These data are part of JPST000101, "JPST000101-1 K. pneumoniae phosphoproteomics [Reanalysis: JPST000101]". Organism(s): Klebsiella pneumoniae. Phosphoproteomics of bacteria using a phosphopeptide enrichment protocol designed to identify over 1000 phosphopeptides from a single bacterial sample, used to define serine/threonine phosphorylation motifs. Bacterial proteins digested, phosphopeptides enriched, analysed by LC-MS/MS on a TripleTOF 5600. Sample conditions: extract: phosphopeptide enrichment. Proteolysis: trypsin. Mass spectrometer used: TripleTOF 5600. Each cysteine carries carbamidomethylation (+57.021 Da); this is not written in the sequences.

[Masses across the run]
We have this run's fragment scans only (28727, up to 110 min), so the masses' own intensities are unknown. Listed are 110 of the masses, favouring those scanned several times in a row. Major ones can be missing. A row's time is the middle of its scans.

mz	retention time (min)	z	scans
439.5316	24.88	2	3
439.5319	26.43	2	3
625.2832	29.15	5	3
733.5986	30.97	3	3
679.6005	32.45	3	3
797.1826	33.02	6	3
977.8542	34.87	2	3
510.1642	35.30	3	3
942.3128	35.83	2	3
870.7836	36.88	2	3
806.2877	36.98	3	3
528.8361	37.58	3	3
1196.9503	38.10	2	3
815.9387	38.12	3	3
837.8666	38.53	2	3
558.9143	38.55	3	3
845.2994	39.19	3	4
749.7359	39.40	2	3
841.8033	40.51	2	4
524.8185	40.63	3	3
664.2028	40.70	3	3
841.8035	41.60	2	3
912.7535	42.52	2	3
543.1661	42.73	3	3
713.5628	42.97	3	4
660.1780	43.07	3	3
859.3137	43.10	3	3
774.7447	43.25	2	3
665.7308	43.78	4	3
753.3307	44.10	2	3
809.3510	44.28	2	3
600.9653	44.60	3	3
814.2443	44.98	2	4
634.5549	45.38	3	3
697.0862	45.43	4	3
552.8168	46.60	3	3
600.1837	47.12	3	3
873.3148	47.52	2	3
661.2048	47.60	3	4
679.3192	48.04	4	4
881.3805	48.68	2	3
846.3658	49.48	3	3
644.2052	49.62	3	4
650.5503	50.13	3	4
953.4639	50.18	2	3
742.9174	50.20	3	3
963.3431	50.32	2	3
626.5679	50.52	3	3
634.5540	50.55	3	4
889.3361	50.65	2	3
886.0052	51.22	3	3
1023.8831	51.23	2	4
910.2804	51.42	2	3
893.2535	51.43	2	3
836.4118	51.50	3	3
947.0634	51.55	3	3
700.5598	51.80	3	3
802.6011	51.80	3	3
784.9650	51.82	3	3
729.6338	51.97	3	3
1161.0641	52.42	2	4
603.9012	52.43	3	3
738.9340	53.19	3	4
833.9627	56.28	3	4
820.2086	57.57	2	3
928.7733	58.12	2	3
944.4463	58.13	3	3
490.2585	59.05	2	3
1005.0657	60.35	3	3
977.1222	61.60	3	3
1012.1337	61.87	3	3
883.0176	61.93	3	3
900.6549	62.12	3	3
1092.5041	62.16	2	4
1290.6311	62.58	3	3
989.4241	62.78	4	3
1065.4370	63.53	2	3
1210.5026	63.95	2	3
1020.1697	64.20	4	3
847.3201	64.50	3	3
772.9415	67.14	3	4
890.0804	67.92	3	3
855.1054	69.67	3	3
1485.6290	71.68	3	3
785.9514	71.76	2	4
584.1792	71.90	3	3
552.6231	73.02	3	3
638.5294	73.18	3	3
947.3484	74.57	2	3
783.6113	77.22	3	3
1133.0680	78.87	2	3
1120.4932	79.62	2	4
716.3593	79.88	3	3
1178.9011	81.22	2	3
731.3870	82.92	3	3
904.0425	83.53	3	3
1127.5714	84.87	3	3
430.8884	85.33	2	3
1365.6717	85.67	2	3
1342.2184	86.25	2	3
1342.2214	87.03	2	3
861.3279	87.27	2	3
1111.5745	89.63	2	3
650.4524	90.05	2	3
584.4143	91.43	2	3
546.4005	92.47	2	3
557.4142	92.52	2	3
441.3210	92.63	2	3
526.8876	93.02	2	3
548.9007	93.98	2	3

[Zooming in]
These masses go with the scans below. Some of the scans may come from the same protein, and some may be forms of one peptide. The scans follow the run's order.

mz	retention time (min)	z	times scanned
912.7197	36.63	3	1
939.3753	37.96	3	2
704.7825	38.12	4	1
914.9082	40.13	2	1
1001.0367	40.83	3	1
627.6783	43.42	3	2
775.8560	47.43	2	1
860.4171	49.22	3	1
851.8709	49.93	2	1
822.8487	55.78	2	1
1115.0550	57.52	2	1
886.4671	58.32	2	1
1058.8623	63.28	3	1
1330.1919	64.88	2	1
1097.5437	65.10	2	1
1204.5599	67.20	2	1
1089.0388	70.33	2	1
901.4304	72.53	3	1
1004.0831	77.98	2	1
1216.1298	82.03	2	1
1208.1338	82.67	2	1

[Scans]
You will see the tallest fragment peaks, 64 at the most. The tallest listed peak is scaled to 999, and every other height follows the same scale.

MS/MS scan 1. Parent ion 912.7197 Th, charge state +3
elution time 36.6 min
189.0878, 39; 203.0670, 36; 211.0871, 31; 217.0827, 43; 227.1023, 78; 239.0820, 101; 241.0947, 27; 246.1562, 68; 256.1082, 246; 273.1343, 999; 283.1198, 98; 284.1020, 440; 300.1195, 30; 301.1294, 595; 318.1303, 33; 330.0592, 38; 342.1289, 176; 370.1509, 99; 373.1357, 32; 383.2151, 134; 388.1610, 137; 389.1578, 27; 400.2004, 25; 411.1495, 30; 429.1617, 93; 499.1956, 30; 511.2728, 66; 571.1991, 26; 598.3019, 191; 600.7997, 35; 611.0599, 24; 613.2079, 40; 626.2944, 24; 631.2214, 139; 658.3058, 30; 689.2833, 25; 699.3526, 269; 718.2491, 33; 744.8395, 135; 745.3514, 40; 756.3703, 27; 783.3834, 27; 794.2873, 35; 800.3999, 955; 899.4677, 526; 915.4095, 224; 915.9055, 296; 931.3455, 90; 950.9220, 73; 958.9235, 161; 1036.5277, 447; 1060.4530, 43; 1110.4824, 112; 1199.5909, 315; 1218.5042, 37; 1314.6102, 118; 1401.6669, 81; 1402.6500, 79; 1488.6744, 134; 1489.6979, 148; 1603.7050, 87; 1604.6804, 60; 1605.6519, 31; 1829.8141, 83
Assignment: NWSETSDSPEDSSDYHVTTSQHAR
P(correct): 99%
Fragment ions: internal TS at 189.0878 | internal SD at 203.0670 | internal SE at 217.0827 | internal PE at 227.1023 | y2 at 246.1562 | a2 at 273.1343 | b2-H2O at 283.1198 | b2-NH3 at 284.1020 | internal DSP at 300.1195 | b2 at 301.1294 | internal SET at 318.1303 | internal PED at 342.1289 | b3-H2O at 370.1509 | y3 at 383.2151 | b3 at 388.1610 | internal YHV at 400.2004 | internal DSPE at 429.1617 | b4-H2O at 499.1956 | y4 at 511.2728 | y5 at 598.3019 | internal PEDSSD at 631.2214 | y6 at 699.3526 | y13 2+ at 744.8395 | y7-NH3 at 783.3834 | y7 at 800.3999 | y8 at 899.4677 | y16 2+ at 915.4095 | y16 2+ 13C at 915.9055 | y17 2+ at 958.9235 | y9 at 1036.5277 | y20 2+ at 1110.4824 | y10 at 1199.5909 | y22 2+ at 1218.5042 | y11 at 1314.6102 | y13 at 1488.6744 | y14 at 1603.7050 | y16 at 1829.8141

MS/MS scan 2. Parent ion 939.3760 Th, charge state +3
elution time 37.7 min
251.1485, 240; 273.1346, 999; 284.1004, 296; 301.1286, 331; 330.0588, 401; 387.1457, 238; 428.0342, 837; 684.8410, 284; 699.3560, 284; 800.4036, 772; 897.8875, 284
Assignment: NWSETSDS(ph)PEDSSDYHVTTSQHAR
P(correct): 20%
Runners-up: NWS(ph)ETSDSPEDSSDYHVTTSQHAR (10%); NWSETS(ph)DSPEDSSDYHVTTSQHAR (5%); NWSETSDSPEDSSDY(ph)HVTTSQHAR (5%); something unlisted (60%)
The peaks do not settle the modification site.
Fragment ions for the leading candidate: a2 at 273.1346 | b2-NH3 at 284.1004 | b2 at 301.1286 | y6 at 699.3560 | y7 at 800.4036

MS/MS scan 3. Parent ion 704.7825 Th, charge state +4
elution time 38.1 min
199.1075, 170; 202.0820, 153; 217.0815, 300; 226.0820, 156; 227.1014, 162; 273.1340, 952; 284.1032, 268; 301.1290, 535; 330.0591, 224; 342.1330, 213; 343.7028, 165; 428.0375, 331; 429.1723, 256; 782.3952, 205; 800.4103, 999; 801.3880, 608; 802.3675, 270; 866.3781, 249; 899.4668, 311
Assignment: NWSETSDS(ph)PEDSSDYHVTTSQHAR
P(correct): 35%
Runners-up: NWSETS(ph)DSPEDSSDYHVTTSQHAR (10%); NWS(ph)ETSDSPEDSSDYHVTTSQHAR (5%); something unlisted (50%)
The peaks do not settle the modification site.
Fragment ions for the leading candidate: internal PE-CO at 199.1075 | internal SE at 217.0815 | internal PE at 227.1014 | a2 at 273.1340 | b2-NH3 at 284.1032 | b2 at 301.1290 | y7-H2O at 782.3952 | y7 at 800.4103 | y14 2+ at 802.3675 | y8 at 899.4668

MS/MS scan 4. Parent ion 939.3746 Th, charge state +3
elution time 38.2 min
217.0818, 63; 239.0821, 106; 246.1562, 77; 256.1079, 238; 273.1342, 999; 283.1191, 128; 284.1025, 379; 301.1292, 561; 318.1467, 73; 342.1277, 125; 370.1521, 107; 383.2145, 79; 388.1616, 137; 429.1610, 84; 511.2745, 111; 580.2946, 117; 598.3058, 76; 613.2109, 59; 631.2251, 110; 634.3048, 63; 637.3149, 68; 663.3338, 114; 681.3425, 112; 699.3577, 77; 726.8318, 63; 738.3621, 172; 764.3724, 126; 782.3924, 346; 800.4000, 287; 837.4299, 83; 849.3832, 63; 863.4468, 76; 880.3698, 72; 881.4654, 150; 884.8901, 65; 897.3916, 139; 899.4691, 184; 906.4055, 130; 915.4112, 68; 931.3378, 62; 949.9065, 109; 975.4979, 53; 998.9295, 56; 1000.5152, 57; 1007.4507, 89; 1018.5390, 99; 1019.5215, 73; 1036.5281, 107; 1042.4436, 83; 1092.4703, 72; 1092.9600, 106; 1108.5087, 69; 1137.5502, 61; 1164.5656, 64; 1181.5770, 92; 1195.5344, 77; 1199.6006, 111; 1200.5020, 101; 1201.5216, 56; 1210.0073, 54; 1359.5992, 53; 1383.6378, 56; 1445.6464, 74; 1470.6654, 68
Against scan 1, the neutral mass is about 79.96 Da heavier. Recurring here: scan 1's y3, y4, y5, y6, y7, y8, y9 and y10.
Assignment: NWSETSDSPEDSS(ph)DYHVTTSQHAR
P(correct): 60%
Runners-up: NWSETSDS(ph)PEDSSDYHVTTSQHAR (20%); NWSETSDSPEDS(ph)SDYHVTTSQHAR (15%)
The peaks do not settle the modification site.
Fragment ions for the leading candidate: internal SE at 217.0818 | y2 at 246.1562 | a2 at 273.1342 | b2-H2O at 283.1191 | b2-NH3 at 284.1025 | b2 at 301.1292 | internal PED at 342.1277 | b3-H2O at 370.1521 | y3 at 383.2145 | b3 at 388.1616 | internal DSPE at 429.1610 | y4 at 511.2745 | y5-H2O at 580.2946 | y5 at 598.3058 | y6-H2O at 681.3425 | y6 at 699.3577 | y7-H2O at 782.3924 | y7 at 800.4000 | y8-H2O at 881.4654 | y8 at 899.4691 | y16-H3PO4 2+ at 906.4055 | y9 at 1036.5281 | y10-H2O at 1181.5770 | y10 at 1199.6006 | y12-H3PO4 at 1383.6378 | y13-H3PO4 at 1470.6654
Probably mixed in: VAM(ox)LSYSTGTSGAGSDVEK (2+, m/z 938.44): b3 at 318.1467 | y6 at 634.3048 | y12 at 1108.5087 | y15 at 1445.6464

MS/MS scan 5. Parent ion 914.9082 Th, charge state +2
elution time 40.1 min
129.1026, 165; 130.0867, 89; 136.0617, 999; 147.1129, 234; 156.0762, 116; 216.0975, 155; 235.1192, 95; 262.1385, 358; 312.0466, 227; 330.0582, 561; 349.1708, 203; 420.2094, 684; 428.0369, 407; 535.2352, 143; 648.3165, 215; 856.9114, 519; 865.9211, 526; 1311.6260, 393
Assignment: SQSS(ph)DRAQQILDASDK
P(correct): 45%
Runners-up: SQS(ph)SDRAQQILDASDK (40%); something unlisted (15%)
The peaks do not settle the modification site.
Fragment ions for the leading candidate: y1-H2O at 129.1026 | y1-NH3 at 130.0867 | y1 at 147.1129 | b2 at 216.0975 | y2 at 262.1385 | y3 at 349.1708 | y4 at 420.2094 | y5 at 535.2352 | y6 at 648.3165 | p-H3PO4 2+ at 865.9211 | b12-H3PO4 at 1311.6260

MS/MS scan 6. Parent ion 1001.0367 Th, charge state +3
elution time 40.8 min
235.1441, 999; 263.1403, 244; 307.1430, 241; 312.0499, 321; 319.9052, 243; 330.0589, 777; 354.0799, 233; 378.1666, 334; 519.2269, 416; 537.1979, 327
Assignment: VYDLEDEDNHQEFTCHSDDDCDDK
P(correct): 60%
Runners-up: something unlisted (40%)
Fragment ions: a2 at 235.1441 | b2 at 263.1403 | b3 at 378.1666 | y4 at 537.1979

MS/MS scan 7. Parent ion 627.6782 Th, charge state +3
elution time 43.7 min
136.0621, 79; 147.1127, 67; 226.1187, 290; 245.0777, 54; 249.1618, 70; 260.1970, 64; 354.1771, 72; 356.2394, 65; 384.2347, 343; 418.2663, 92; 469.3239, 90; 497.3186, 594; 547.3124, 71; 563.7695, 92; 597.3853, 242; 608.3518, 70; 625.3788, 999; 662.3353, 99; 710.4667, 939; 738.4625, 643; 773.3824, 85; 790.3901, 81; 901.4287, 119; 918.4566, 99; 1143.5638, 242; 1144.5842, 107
Assignment: RQVIQLPQQQDESALK
P(correct): 99%
Fragment ions: y1 at 147.1127 | internal PQ at 226.1187 | internal DE at 245.0777 | b4 2+ at 249.1618 | y2 at 260.1970 | internal PQQ at 354.1771 | a3 at 356.2394 | b3 at 384.2347 | y4 at 418.2663 | a4 at 469.3239 | b4 at 497.3186 | y5 at 547.3124 | y10-NH3 2+ at 563.7695 | a5 at 597.3853 | b5-NH3 at 608.3518 | b5 at 625.3788 | y6 at 662.3353 | a6 at 710.4667 | b6 at 738.4625 | y7 at 790.3901 | y8-NH3 at 901.4287 | y8 at 918.4566 | y10 at 1143.5638

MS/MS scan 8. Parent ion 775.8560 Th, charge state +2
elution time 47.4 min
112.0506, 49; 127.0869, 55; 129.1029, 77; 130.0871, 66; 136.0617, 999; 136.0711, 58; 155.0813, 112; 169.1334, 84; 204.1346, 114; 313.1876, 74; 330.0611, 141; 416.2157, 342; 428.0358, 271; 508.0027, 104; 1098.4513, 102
Assignment: LSGPVSTMMACPDGK
P(correct): 60%
Runners-up: something unlisted (40%)
Fragment ions: y1-H2O at 129.1029 | y1-NH3 at 130.0871 | y2 at 204.1346 | y4 at 416.2157

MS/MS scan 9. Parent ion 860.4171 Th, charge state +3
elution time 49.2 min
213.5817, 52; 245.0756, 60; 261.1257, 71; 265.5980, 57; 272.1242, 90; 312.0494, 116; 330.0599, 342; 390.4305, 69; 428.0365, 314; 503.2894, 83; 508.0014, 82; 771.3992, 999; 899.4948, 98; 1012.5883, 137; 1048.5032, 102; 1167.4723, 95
Assignment: DEQGVWHGEETEAVLKPEAVAER
P(correct): 60%
Runners-up: something unlisted (40%)
Fragment ions: b2 at 245.0756 | y7 at 771.3992 | y8 at 899.4948 | y9 at 1012.5883 | b10 at 1167.4723

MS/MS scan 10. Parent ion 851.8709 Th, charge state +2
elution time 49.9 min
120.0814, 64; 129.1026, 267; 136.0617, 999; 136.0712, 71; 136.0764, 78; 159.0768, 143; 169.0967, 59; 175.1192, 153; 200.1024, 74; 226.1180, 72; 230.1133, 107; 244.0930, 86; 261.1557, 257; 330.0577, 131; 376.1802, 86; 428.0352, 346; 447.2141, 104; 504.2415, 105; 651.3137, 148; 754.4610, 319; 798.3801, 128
Assignment: TGAQDGDM(ox)IFFGADNK
P(correct): 99%
Fragment ions: immonium F at 120.0814 | y1-H2O at 129.1026 | b2 at 159.0768 | b3 at 230.1133 | internal GAD at 244.0930 | y2 at 261.1557 | y3 at 376.1802 | y4 at 447.2141 | y5 at 504.2415 | y6 at 651.3137 | y7 at 798.3801

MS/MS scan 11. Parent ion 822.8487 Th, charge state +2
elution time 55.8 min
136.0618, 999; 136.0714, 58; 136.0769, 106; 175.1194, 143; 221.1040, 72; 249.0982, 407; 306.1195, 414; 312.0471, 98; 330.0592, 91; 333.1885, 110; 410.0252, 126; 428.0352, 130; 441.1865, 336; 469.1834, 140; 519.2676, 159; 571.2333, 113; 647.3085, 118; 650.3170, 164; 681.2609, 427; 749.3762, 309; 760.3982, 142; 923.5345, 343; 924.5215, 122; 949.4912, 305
Assignment: (pyro)-QHGYETVVMGAS(ph)FR
P(correct): 99%
Fragment ions: immonium Y at 136.0769 | y1 at 175.1194 | a2 at 221.1040 | b2 at 249.0982 | b3 at 306.1195 | a4 at 441.1865 | b4 at 469.1834 | y5-H3PO4 at 519.2676 | y6-H3PO4 at 650.3170 | b6-H2O at 681.2609 | y7-H3PO4 at 749.3762 | y9-H3PO4 at 949.4912

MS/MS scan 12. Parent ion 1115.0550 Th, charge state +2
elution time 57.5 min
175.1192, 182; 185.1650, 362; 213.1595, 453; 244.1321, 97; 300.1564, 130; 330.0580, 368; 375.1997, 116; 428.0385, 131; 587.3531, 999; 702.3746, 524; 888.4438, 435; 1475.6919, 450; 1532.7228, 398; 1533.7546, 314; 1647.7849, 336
Assignment: LVLEGANGPTYPEADDVLAER
P(correct): 90%
Fragment ions: y1 at 175.1192 | a2 at 185.1650 | b2 at 213.1595 | internal LEG at 300.1564 | y3 at 375.1997 | y5 at 587.3531 | y6 at 702.3746 | y8 at 888.4438 | y13 at 1475.6919 | y14 at 1532.7228

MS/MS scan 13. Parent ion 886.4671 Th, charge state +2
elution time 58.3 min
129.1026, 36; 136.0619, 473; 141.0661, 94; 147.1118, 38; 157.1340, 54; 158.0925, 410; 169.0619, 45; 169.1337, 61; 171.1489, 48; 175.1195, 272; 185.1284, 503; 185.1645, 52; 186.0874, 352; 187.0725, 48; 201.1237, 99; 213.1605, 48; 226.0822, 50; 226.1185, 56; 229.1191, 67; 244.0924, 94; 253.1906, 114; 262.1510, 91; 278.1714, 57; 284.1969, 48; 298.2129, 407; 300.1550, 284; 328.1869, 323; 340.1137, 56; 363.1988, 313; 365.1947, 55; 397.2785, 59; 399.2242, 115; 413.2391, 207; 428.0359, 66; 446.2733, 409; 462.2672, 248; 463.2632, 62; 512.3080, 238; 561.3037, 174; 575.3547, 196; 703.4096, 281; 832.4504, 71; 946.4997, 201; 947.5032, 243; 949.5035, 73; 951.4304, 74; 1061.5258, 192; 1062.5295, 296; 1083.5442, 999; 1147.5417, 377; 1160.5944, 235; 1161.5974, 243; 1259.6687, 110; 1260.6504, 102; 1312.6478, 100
Assignment: ALIVDIPVQM(ox)DDGTIR
P(correct): 50%
Runners-up: ALIVDLPVQM(ox)DDGTIR (50%)
These differ only by I and L, which have the same mass.
Fragment ions for the leading candidate: a2 at 157.1340 | y1-NH3 at 158.0925 | y1 at 175.1195 | b2 at 185.1284 | b3 at 298.2129 | internal IVD at 328.1869 | b4 at 397.2785 | y4 at 446.2733 | b5 at 512.3080 | y5 at 561.3037 | y8 at 951.4304 | y10-CH4SO at 1083.5442 | y10 at 1147.5417

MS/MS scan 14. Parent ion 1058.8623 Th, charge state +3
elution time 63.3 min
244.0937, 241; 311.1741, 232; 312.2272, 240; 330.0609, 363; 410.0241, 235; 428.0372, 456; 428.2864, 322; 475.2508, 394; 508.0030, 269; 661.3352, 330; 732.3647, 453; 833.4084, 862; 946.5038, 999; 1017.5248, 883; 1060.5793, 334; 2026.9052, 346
Assignment: IVVIQDHTATLYNEGGIDM(ox)AALTAWQAEK
P(correct): 90%
Fragment ions: internal QD at 244.0937 | b3 at 312.2272 | y4 at 475.2508 | y5 at 661.3352 | y6 at 732.3647 | y7 at 833.4084 | y8 at 946.5038 | y9 at 1017.5248 | b10-H2O at 1060.5793

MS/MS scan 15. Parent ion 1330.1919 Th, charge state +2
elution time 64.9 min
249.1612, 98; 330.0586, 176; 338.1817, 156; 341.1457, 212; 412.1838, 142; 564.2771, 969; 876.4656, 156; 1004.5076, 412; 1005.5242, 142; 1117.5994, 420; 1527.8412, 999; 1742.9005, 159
Assignment: LYQPQDATTNPSLILGAAQIPEYR
P(correct): 90%
Fragment ions: a2 at 249.1612 | y2 at 338.1817 | internal PQD at 341.1457 | internal PQDA at 412.1838 | y4 at 564.2771 | y7 at 876.4656 | y9 at 1004.5076 | y10 at 1117.5994 | y14 at 1527.8412

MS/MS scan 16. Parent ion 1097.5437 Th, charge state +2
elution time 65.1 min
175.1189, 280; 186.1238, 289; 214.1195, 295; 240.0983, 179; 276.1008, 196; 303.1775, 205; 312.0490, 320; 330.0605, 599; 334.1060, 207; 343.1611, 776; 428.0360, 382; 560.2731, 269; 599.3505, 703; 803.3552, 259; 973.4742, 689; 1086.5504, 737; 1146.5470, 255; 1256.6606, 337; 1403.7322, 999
Assignment: GEM(ox)QQTVFGILGINEQEQR at M+1
P(correct): 95%
Fragment ions: y1 at 175.1189 | internal M(ox)Q at 276.1008 | y2 at 303.1775 | b3 at 334.1060 | y4 at 560.2731 | y6 at 803.3552 | y8 at 973.4742 | y9 at 1086.5504 | y11 at 1256.6606 | y12 at 1403.7322

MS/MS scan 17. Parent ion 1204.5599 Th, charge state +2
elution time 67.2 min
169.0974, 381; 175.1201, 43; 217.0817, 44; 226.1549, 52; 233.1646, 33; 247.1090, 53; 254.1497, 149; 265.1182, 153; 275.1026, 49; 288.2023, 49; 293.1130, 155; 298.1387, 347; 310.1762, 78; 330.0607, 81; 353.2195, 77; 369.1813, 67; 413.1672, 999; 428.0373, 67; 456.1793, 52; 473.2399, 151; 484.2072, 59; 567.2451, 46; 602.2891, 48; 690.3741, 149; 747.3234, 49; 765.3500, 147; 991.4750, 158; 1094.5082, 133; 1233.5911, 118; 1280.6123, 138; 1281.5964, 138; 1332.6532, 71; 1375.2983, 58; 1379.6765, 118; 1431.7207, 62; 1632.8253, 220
Assignment: EYAPAEDPGVVSVSEIYEYYK
P(correct): 90%
Fragment ions: internal PGV at 254.1497 | a2 at 265.1182 | b2-H2O at 275.1026 | b2 at 293.1130 | internal PAE at 298.1387 | y2 at 310.1762 | internal PGVV at 353.2195 | internal APAE at 369.1813 | internal PAED at 413.1672 | internal YEY at 456.1793 | y3 at 473.2399 | internal PAEDPG at 567.2451 | y4 at 602.2891 | y5 at 765.3500 | y8 at 1094.5082 | y10 at 1280.6123 | y11 at 1379.6765 | y14 at 1632.8253

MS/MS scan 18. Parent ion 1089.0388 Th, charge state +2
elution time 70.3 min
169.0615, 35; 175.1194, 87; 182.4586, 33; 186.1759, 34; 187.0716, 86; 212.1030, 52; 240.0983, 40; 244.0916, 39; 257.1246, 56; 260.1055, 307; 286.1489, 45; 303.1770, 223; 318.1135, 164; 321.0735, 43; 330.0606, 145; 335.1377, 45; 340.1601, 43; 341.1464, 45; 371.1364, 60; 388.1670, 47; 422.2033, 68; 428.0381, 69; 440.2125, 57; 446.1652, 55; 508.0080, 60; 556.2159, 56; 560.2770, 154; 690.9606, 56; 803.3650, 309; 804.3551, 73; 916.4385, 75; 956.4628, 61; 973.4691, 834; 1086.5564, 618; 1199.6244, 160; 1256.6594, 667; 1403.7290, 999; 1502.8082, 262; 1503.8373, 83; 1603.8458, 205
Assignment: GEMQQTVFGILGINEQEQR
P(correct): 99%
Fragment ions: b2-H2O at 169.0615 | y1 at 175.1194 | b2 at 187.0716 | internal NE at 244.0916 | internal QQ at 257.1246 | internal MQ at 260.1055 | y2-NH3 at 286.1489 | y2 at 303.1770 | b3 at 318.1135 | internal MQQ at 388.1670 | b4 at 446.1652 | b5-H2O at 556.2159 | y4 at 560.2770 | y6 at 803.3650 | y8 at 973.4691 | y9 at 1086.5564 | y11 at 1256.6594 | y12 at 1403.7290 | y13 at 1502.8082 | y14 at 1603.8458

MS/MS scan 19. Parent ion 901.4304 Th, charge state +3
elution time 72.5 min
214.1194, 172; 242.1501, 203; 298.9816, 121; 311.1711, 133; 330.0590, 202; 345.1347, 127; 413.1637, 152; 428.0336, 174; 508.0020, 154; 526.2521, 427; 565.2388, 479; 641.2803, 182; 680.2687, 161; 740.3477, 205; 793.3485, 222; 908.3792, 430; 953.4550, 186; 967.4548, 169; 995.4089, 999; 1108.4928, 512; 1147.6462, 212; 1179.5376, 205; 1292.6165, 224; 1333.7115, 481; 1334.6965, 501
Assignment: VNPAEDIDVINTELALSDLDTCER
P(correct): 90%
Fragment ions: b2 at 214.1194 | b3 at 311.1711 | internal PAED at 413.1637 | internal PAEDI at 526.2521 | y4 at 565.2388 | internal PAEDID at 641.2803 | y5 at 680.2687 | y6 at 793.3485 | y7 at 908.3792 | b9 at 953.4550 | y8 at 995.4089 | y9 at 1108.4928 | y10 at 1179.5376 | y11 at 1292.6165

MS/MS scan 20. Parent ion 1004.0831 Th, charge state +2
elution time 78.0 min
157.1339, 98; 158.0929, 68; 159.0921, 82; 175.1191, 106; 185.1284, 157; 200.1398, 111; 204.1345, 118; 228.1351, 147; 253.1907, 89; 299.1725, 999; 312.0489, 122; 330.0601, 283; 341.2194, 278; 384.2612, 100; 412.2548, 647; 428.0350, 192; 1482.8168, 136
Assignment: AINLLPTEIEQLQQLVGK
P(correct): 90%
Fragment ions: a2 at 157.1339 | b2 at 185.1284 | internal IN-CO at 200.1398 | y2 at 204.1345 | internal IN at 228.1351 | b3 at 299.1725 | internal INL at 341.2194 | a4 at 384.2612 | b4 at 412.2548 | y13 at 1482.8168

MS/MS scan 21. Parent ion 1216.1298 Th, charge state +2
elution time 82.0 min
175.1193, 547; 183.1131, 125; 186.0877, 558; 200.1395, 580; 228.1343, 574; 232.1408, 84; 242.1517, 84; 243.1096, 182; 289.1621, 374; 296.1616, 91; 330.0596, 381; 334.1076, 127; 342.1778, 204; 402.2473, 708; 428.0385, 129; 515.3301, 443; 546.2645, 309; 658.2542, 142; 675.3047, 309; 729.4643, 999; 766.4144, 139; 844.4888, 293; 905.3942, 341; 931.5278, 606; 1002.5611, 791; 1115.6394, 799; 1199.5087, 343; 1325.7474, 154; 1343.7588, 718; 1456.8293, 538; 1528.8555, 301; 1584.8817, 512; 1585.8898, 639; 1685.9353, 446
Assignment: NINADM(ox)ATGAIEVLASDLTIINR
P(correct): 99%
Fragment ions: y1 at 175.1193 | internal NA at 186.0877 | a2 at 200.1395 | b2 at 228.1343 | internal GAI at 242.1517 | y2 at 289.1621 | internal ADM(ox) at 334.1076 | b3 at 342.1778 | y3 at 402.2473 | y4 at 515.3301 | b6-NH3 at 658.2542 | y6 at 729.4643 | y7 at 844.4888 | y8 at 931.5278 | y9 at 1002.5611 | y10 at 1115.6394 | y12-H2O at 1325.7474 | y12 at 1343.7588 | y13 at 1456.8293 | y15 at 1584.8817 | y15 13C at 1585.8898 | y16 at 1685.9353

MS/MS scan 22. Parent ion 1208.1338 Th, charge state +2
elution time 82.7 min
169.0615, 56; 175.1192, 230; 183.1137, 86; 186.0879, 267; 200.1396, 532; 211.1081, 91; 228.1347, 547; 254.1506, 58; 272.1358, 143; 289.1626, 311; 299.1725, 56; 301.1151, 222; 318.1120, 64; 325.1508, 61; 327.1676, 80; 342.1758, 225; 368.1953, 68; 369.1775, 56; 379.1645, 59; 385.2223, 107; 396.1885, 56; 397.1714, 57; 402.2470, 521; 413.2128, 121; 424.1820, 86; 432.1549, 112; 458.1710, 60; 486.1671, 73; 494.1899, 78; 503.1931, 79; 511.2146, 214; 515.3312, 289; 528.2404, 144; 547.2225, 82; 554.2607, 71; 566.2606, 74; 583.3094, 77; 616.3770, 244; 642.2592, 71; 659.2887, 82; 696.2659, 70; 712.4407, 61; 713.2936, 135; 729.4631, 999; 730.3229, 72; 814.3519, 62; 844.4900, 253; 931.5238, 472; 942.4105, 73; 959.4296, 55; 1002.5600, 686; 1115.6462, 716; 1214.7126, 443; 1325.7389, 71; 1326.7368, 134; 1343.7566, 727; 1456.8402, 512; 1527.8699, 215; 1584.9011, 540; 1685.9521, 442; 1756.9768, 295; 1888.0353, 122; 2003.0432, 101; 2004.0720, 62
Against scan 21, this peptide measures about 15.99 Da lighter. The peaks in common include that scan's y7, y8, y9, y10, y12, y13, y15 and y16.
Assignment: NINADMATGAIEVLASDLTIINR
P(correct): 99%
Fragment ions: y1 at 175.1192 | internal NA at 186.0879 | a2 at 200.1396 | b2-NH3 at 211.1081 | b2 at 228.1347 | y2-NH3 at 272.1358 | y2 at 289.1626 | internal INA at 299.1725 | internal NAD at 301.1151 | internal ADM at 318.1120 | b3-NH3 at 325.1508 | b3 at 342.1758 | y3-NH3 at 385.2223 | b4-NH3 at 396.1885 | y3 at 402.2470 | b4 at 413.2128 | internal NADM at 432.1549 | b5-NH3 at 511.2146 | y4 at 515.3312 | b5 at 528.2404 | y5 at 616.3770 | b6-NH3 at 642.2592 | b6 at 659.2887 | y6-NH3 at 712.4407 | b7-NH3 at 713.2936 | y6 at 729.4631 | b7 at 730.3229 | y7 at 844.4900 | y8 at 931.5238 | b10-NH3 at 942.4105 | b10 at 959.4296 | y9 at 1002.5600 | y10 at 1115.6462 | y11 at 1214.7126 | y12-H2O at 1325.7389 | y12-NH3 at 1326.7368 | y12 at 1343.7566 | y13 at 1456.8402 | y14 at 1527.8699 | y15 at 1584.9011 | y16 at 1685.9521 | y17 at 1756.9768 | y18 at 1888.0353 | y19 at 2003.0432

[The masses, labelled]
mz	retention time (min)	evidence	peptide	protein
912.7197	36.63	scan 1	NWSETSDSPEDSSDYHVTTSQHAR	infB
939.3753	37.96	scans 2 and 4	NWSETSDSPEDSS(ph)DYHVTTSQHAR (site uncertain)	infB
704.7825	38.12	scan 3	NWSETSDS(ph)PEDSSDYHVTTSQHAR (only a guess)	infB, if the peptide is right
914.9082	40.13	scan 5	SQSS(ph)DRAQQILDASDK (site uncertain)	talB
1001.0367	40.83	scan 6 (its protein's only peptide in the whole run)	VYDLEDEDNHQEFTCHSDDDCDDK (uncertain)	narX, if the peptide is right (rests on one peptide)
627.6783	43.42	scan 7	RQVIQLPQQQDESALK	eco
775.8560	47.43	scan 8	LSGPVSTMMACPDGK (uncertain)	eco, if the peptide is right
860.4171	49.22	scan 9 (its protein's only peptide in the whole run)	DEQGVWHGEETEAVLKPEAVAER (uncertain)	yeaZ, if the peptide is right (rests on one peptide)
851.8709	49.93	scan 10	TGAQDGDM(ox)IFFGADNK	aspS
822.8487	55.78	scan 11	(pyro)-QHGYETVVMGAS(ph)FR	talB
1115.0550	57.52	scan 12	LVLEGANGPTYPEADDVLAER	Glutamate dehydrogenase (A0A060VIF0)
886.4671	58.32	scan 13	ALIVDIPVQM(ox)DDGTIR (I or L uncertain)	Glutamate dehydrogenase (A0A060VIF0)
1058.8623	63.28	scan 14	IVVIQDHTATLYNEGGIDM(ox)AALTAWQAEK	Glutamate dehydrogenase (A0A060VIF0)
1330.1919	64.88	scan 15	LYQPQDATTNPSLILGAAQIPEYR	talB
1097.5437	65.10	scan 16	GEM(ox)QQTVFGILGINEQEQR at M+1	aspS
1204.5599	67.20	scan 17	EYAPAEDPGVVSVSEIYEYYK	talB
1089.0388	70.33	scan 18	GEMQQTVFGILGINEQEQR	aspS
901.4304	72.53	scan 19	VNPAEDIDVINTELALSDLDTCER	engD
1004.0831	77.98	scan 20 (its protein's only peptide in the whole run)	AINLLPTEIEQLQQLVGK	Putative PTS permease (A0A2X3E6E9) (rests on one peptide)
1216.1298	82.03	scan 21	NINADM(ox)ATGAIEVLASDLTIINR	aspS
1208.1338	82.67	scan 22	NINADMATGAIEVLASDLTIINR	aspS

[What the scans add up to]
- Scans 5, 11, 15 and 17: 4 peptides of Transaldolase (talB, A6T4E8). These scans cover residues 26-49, 61-76 and 194-228 of its 317 residues.
- Scans 10, 16, 18, 21 and 22: 3 peptides of Aspartate--tRNA ligase (aspS, A6TB35). These scans cover residues 82-104, 384-399 and 493-511 of its 595 residues.
- Scans 12, 13 and 14: 3 peptides of Glutamate dehydrogenase (gdhA_1, A0A060VIF0). These scans cover residues 45-60, 244-272 and 318-338 of its 424 residues.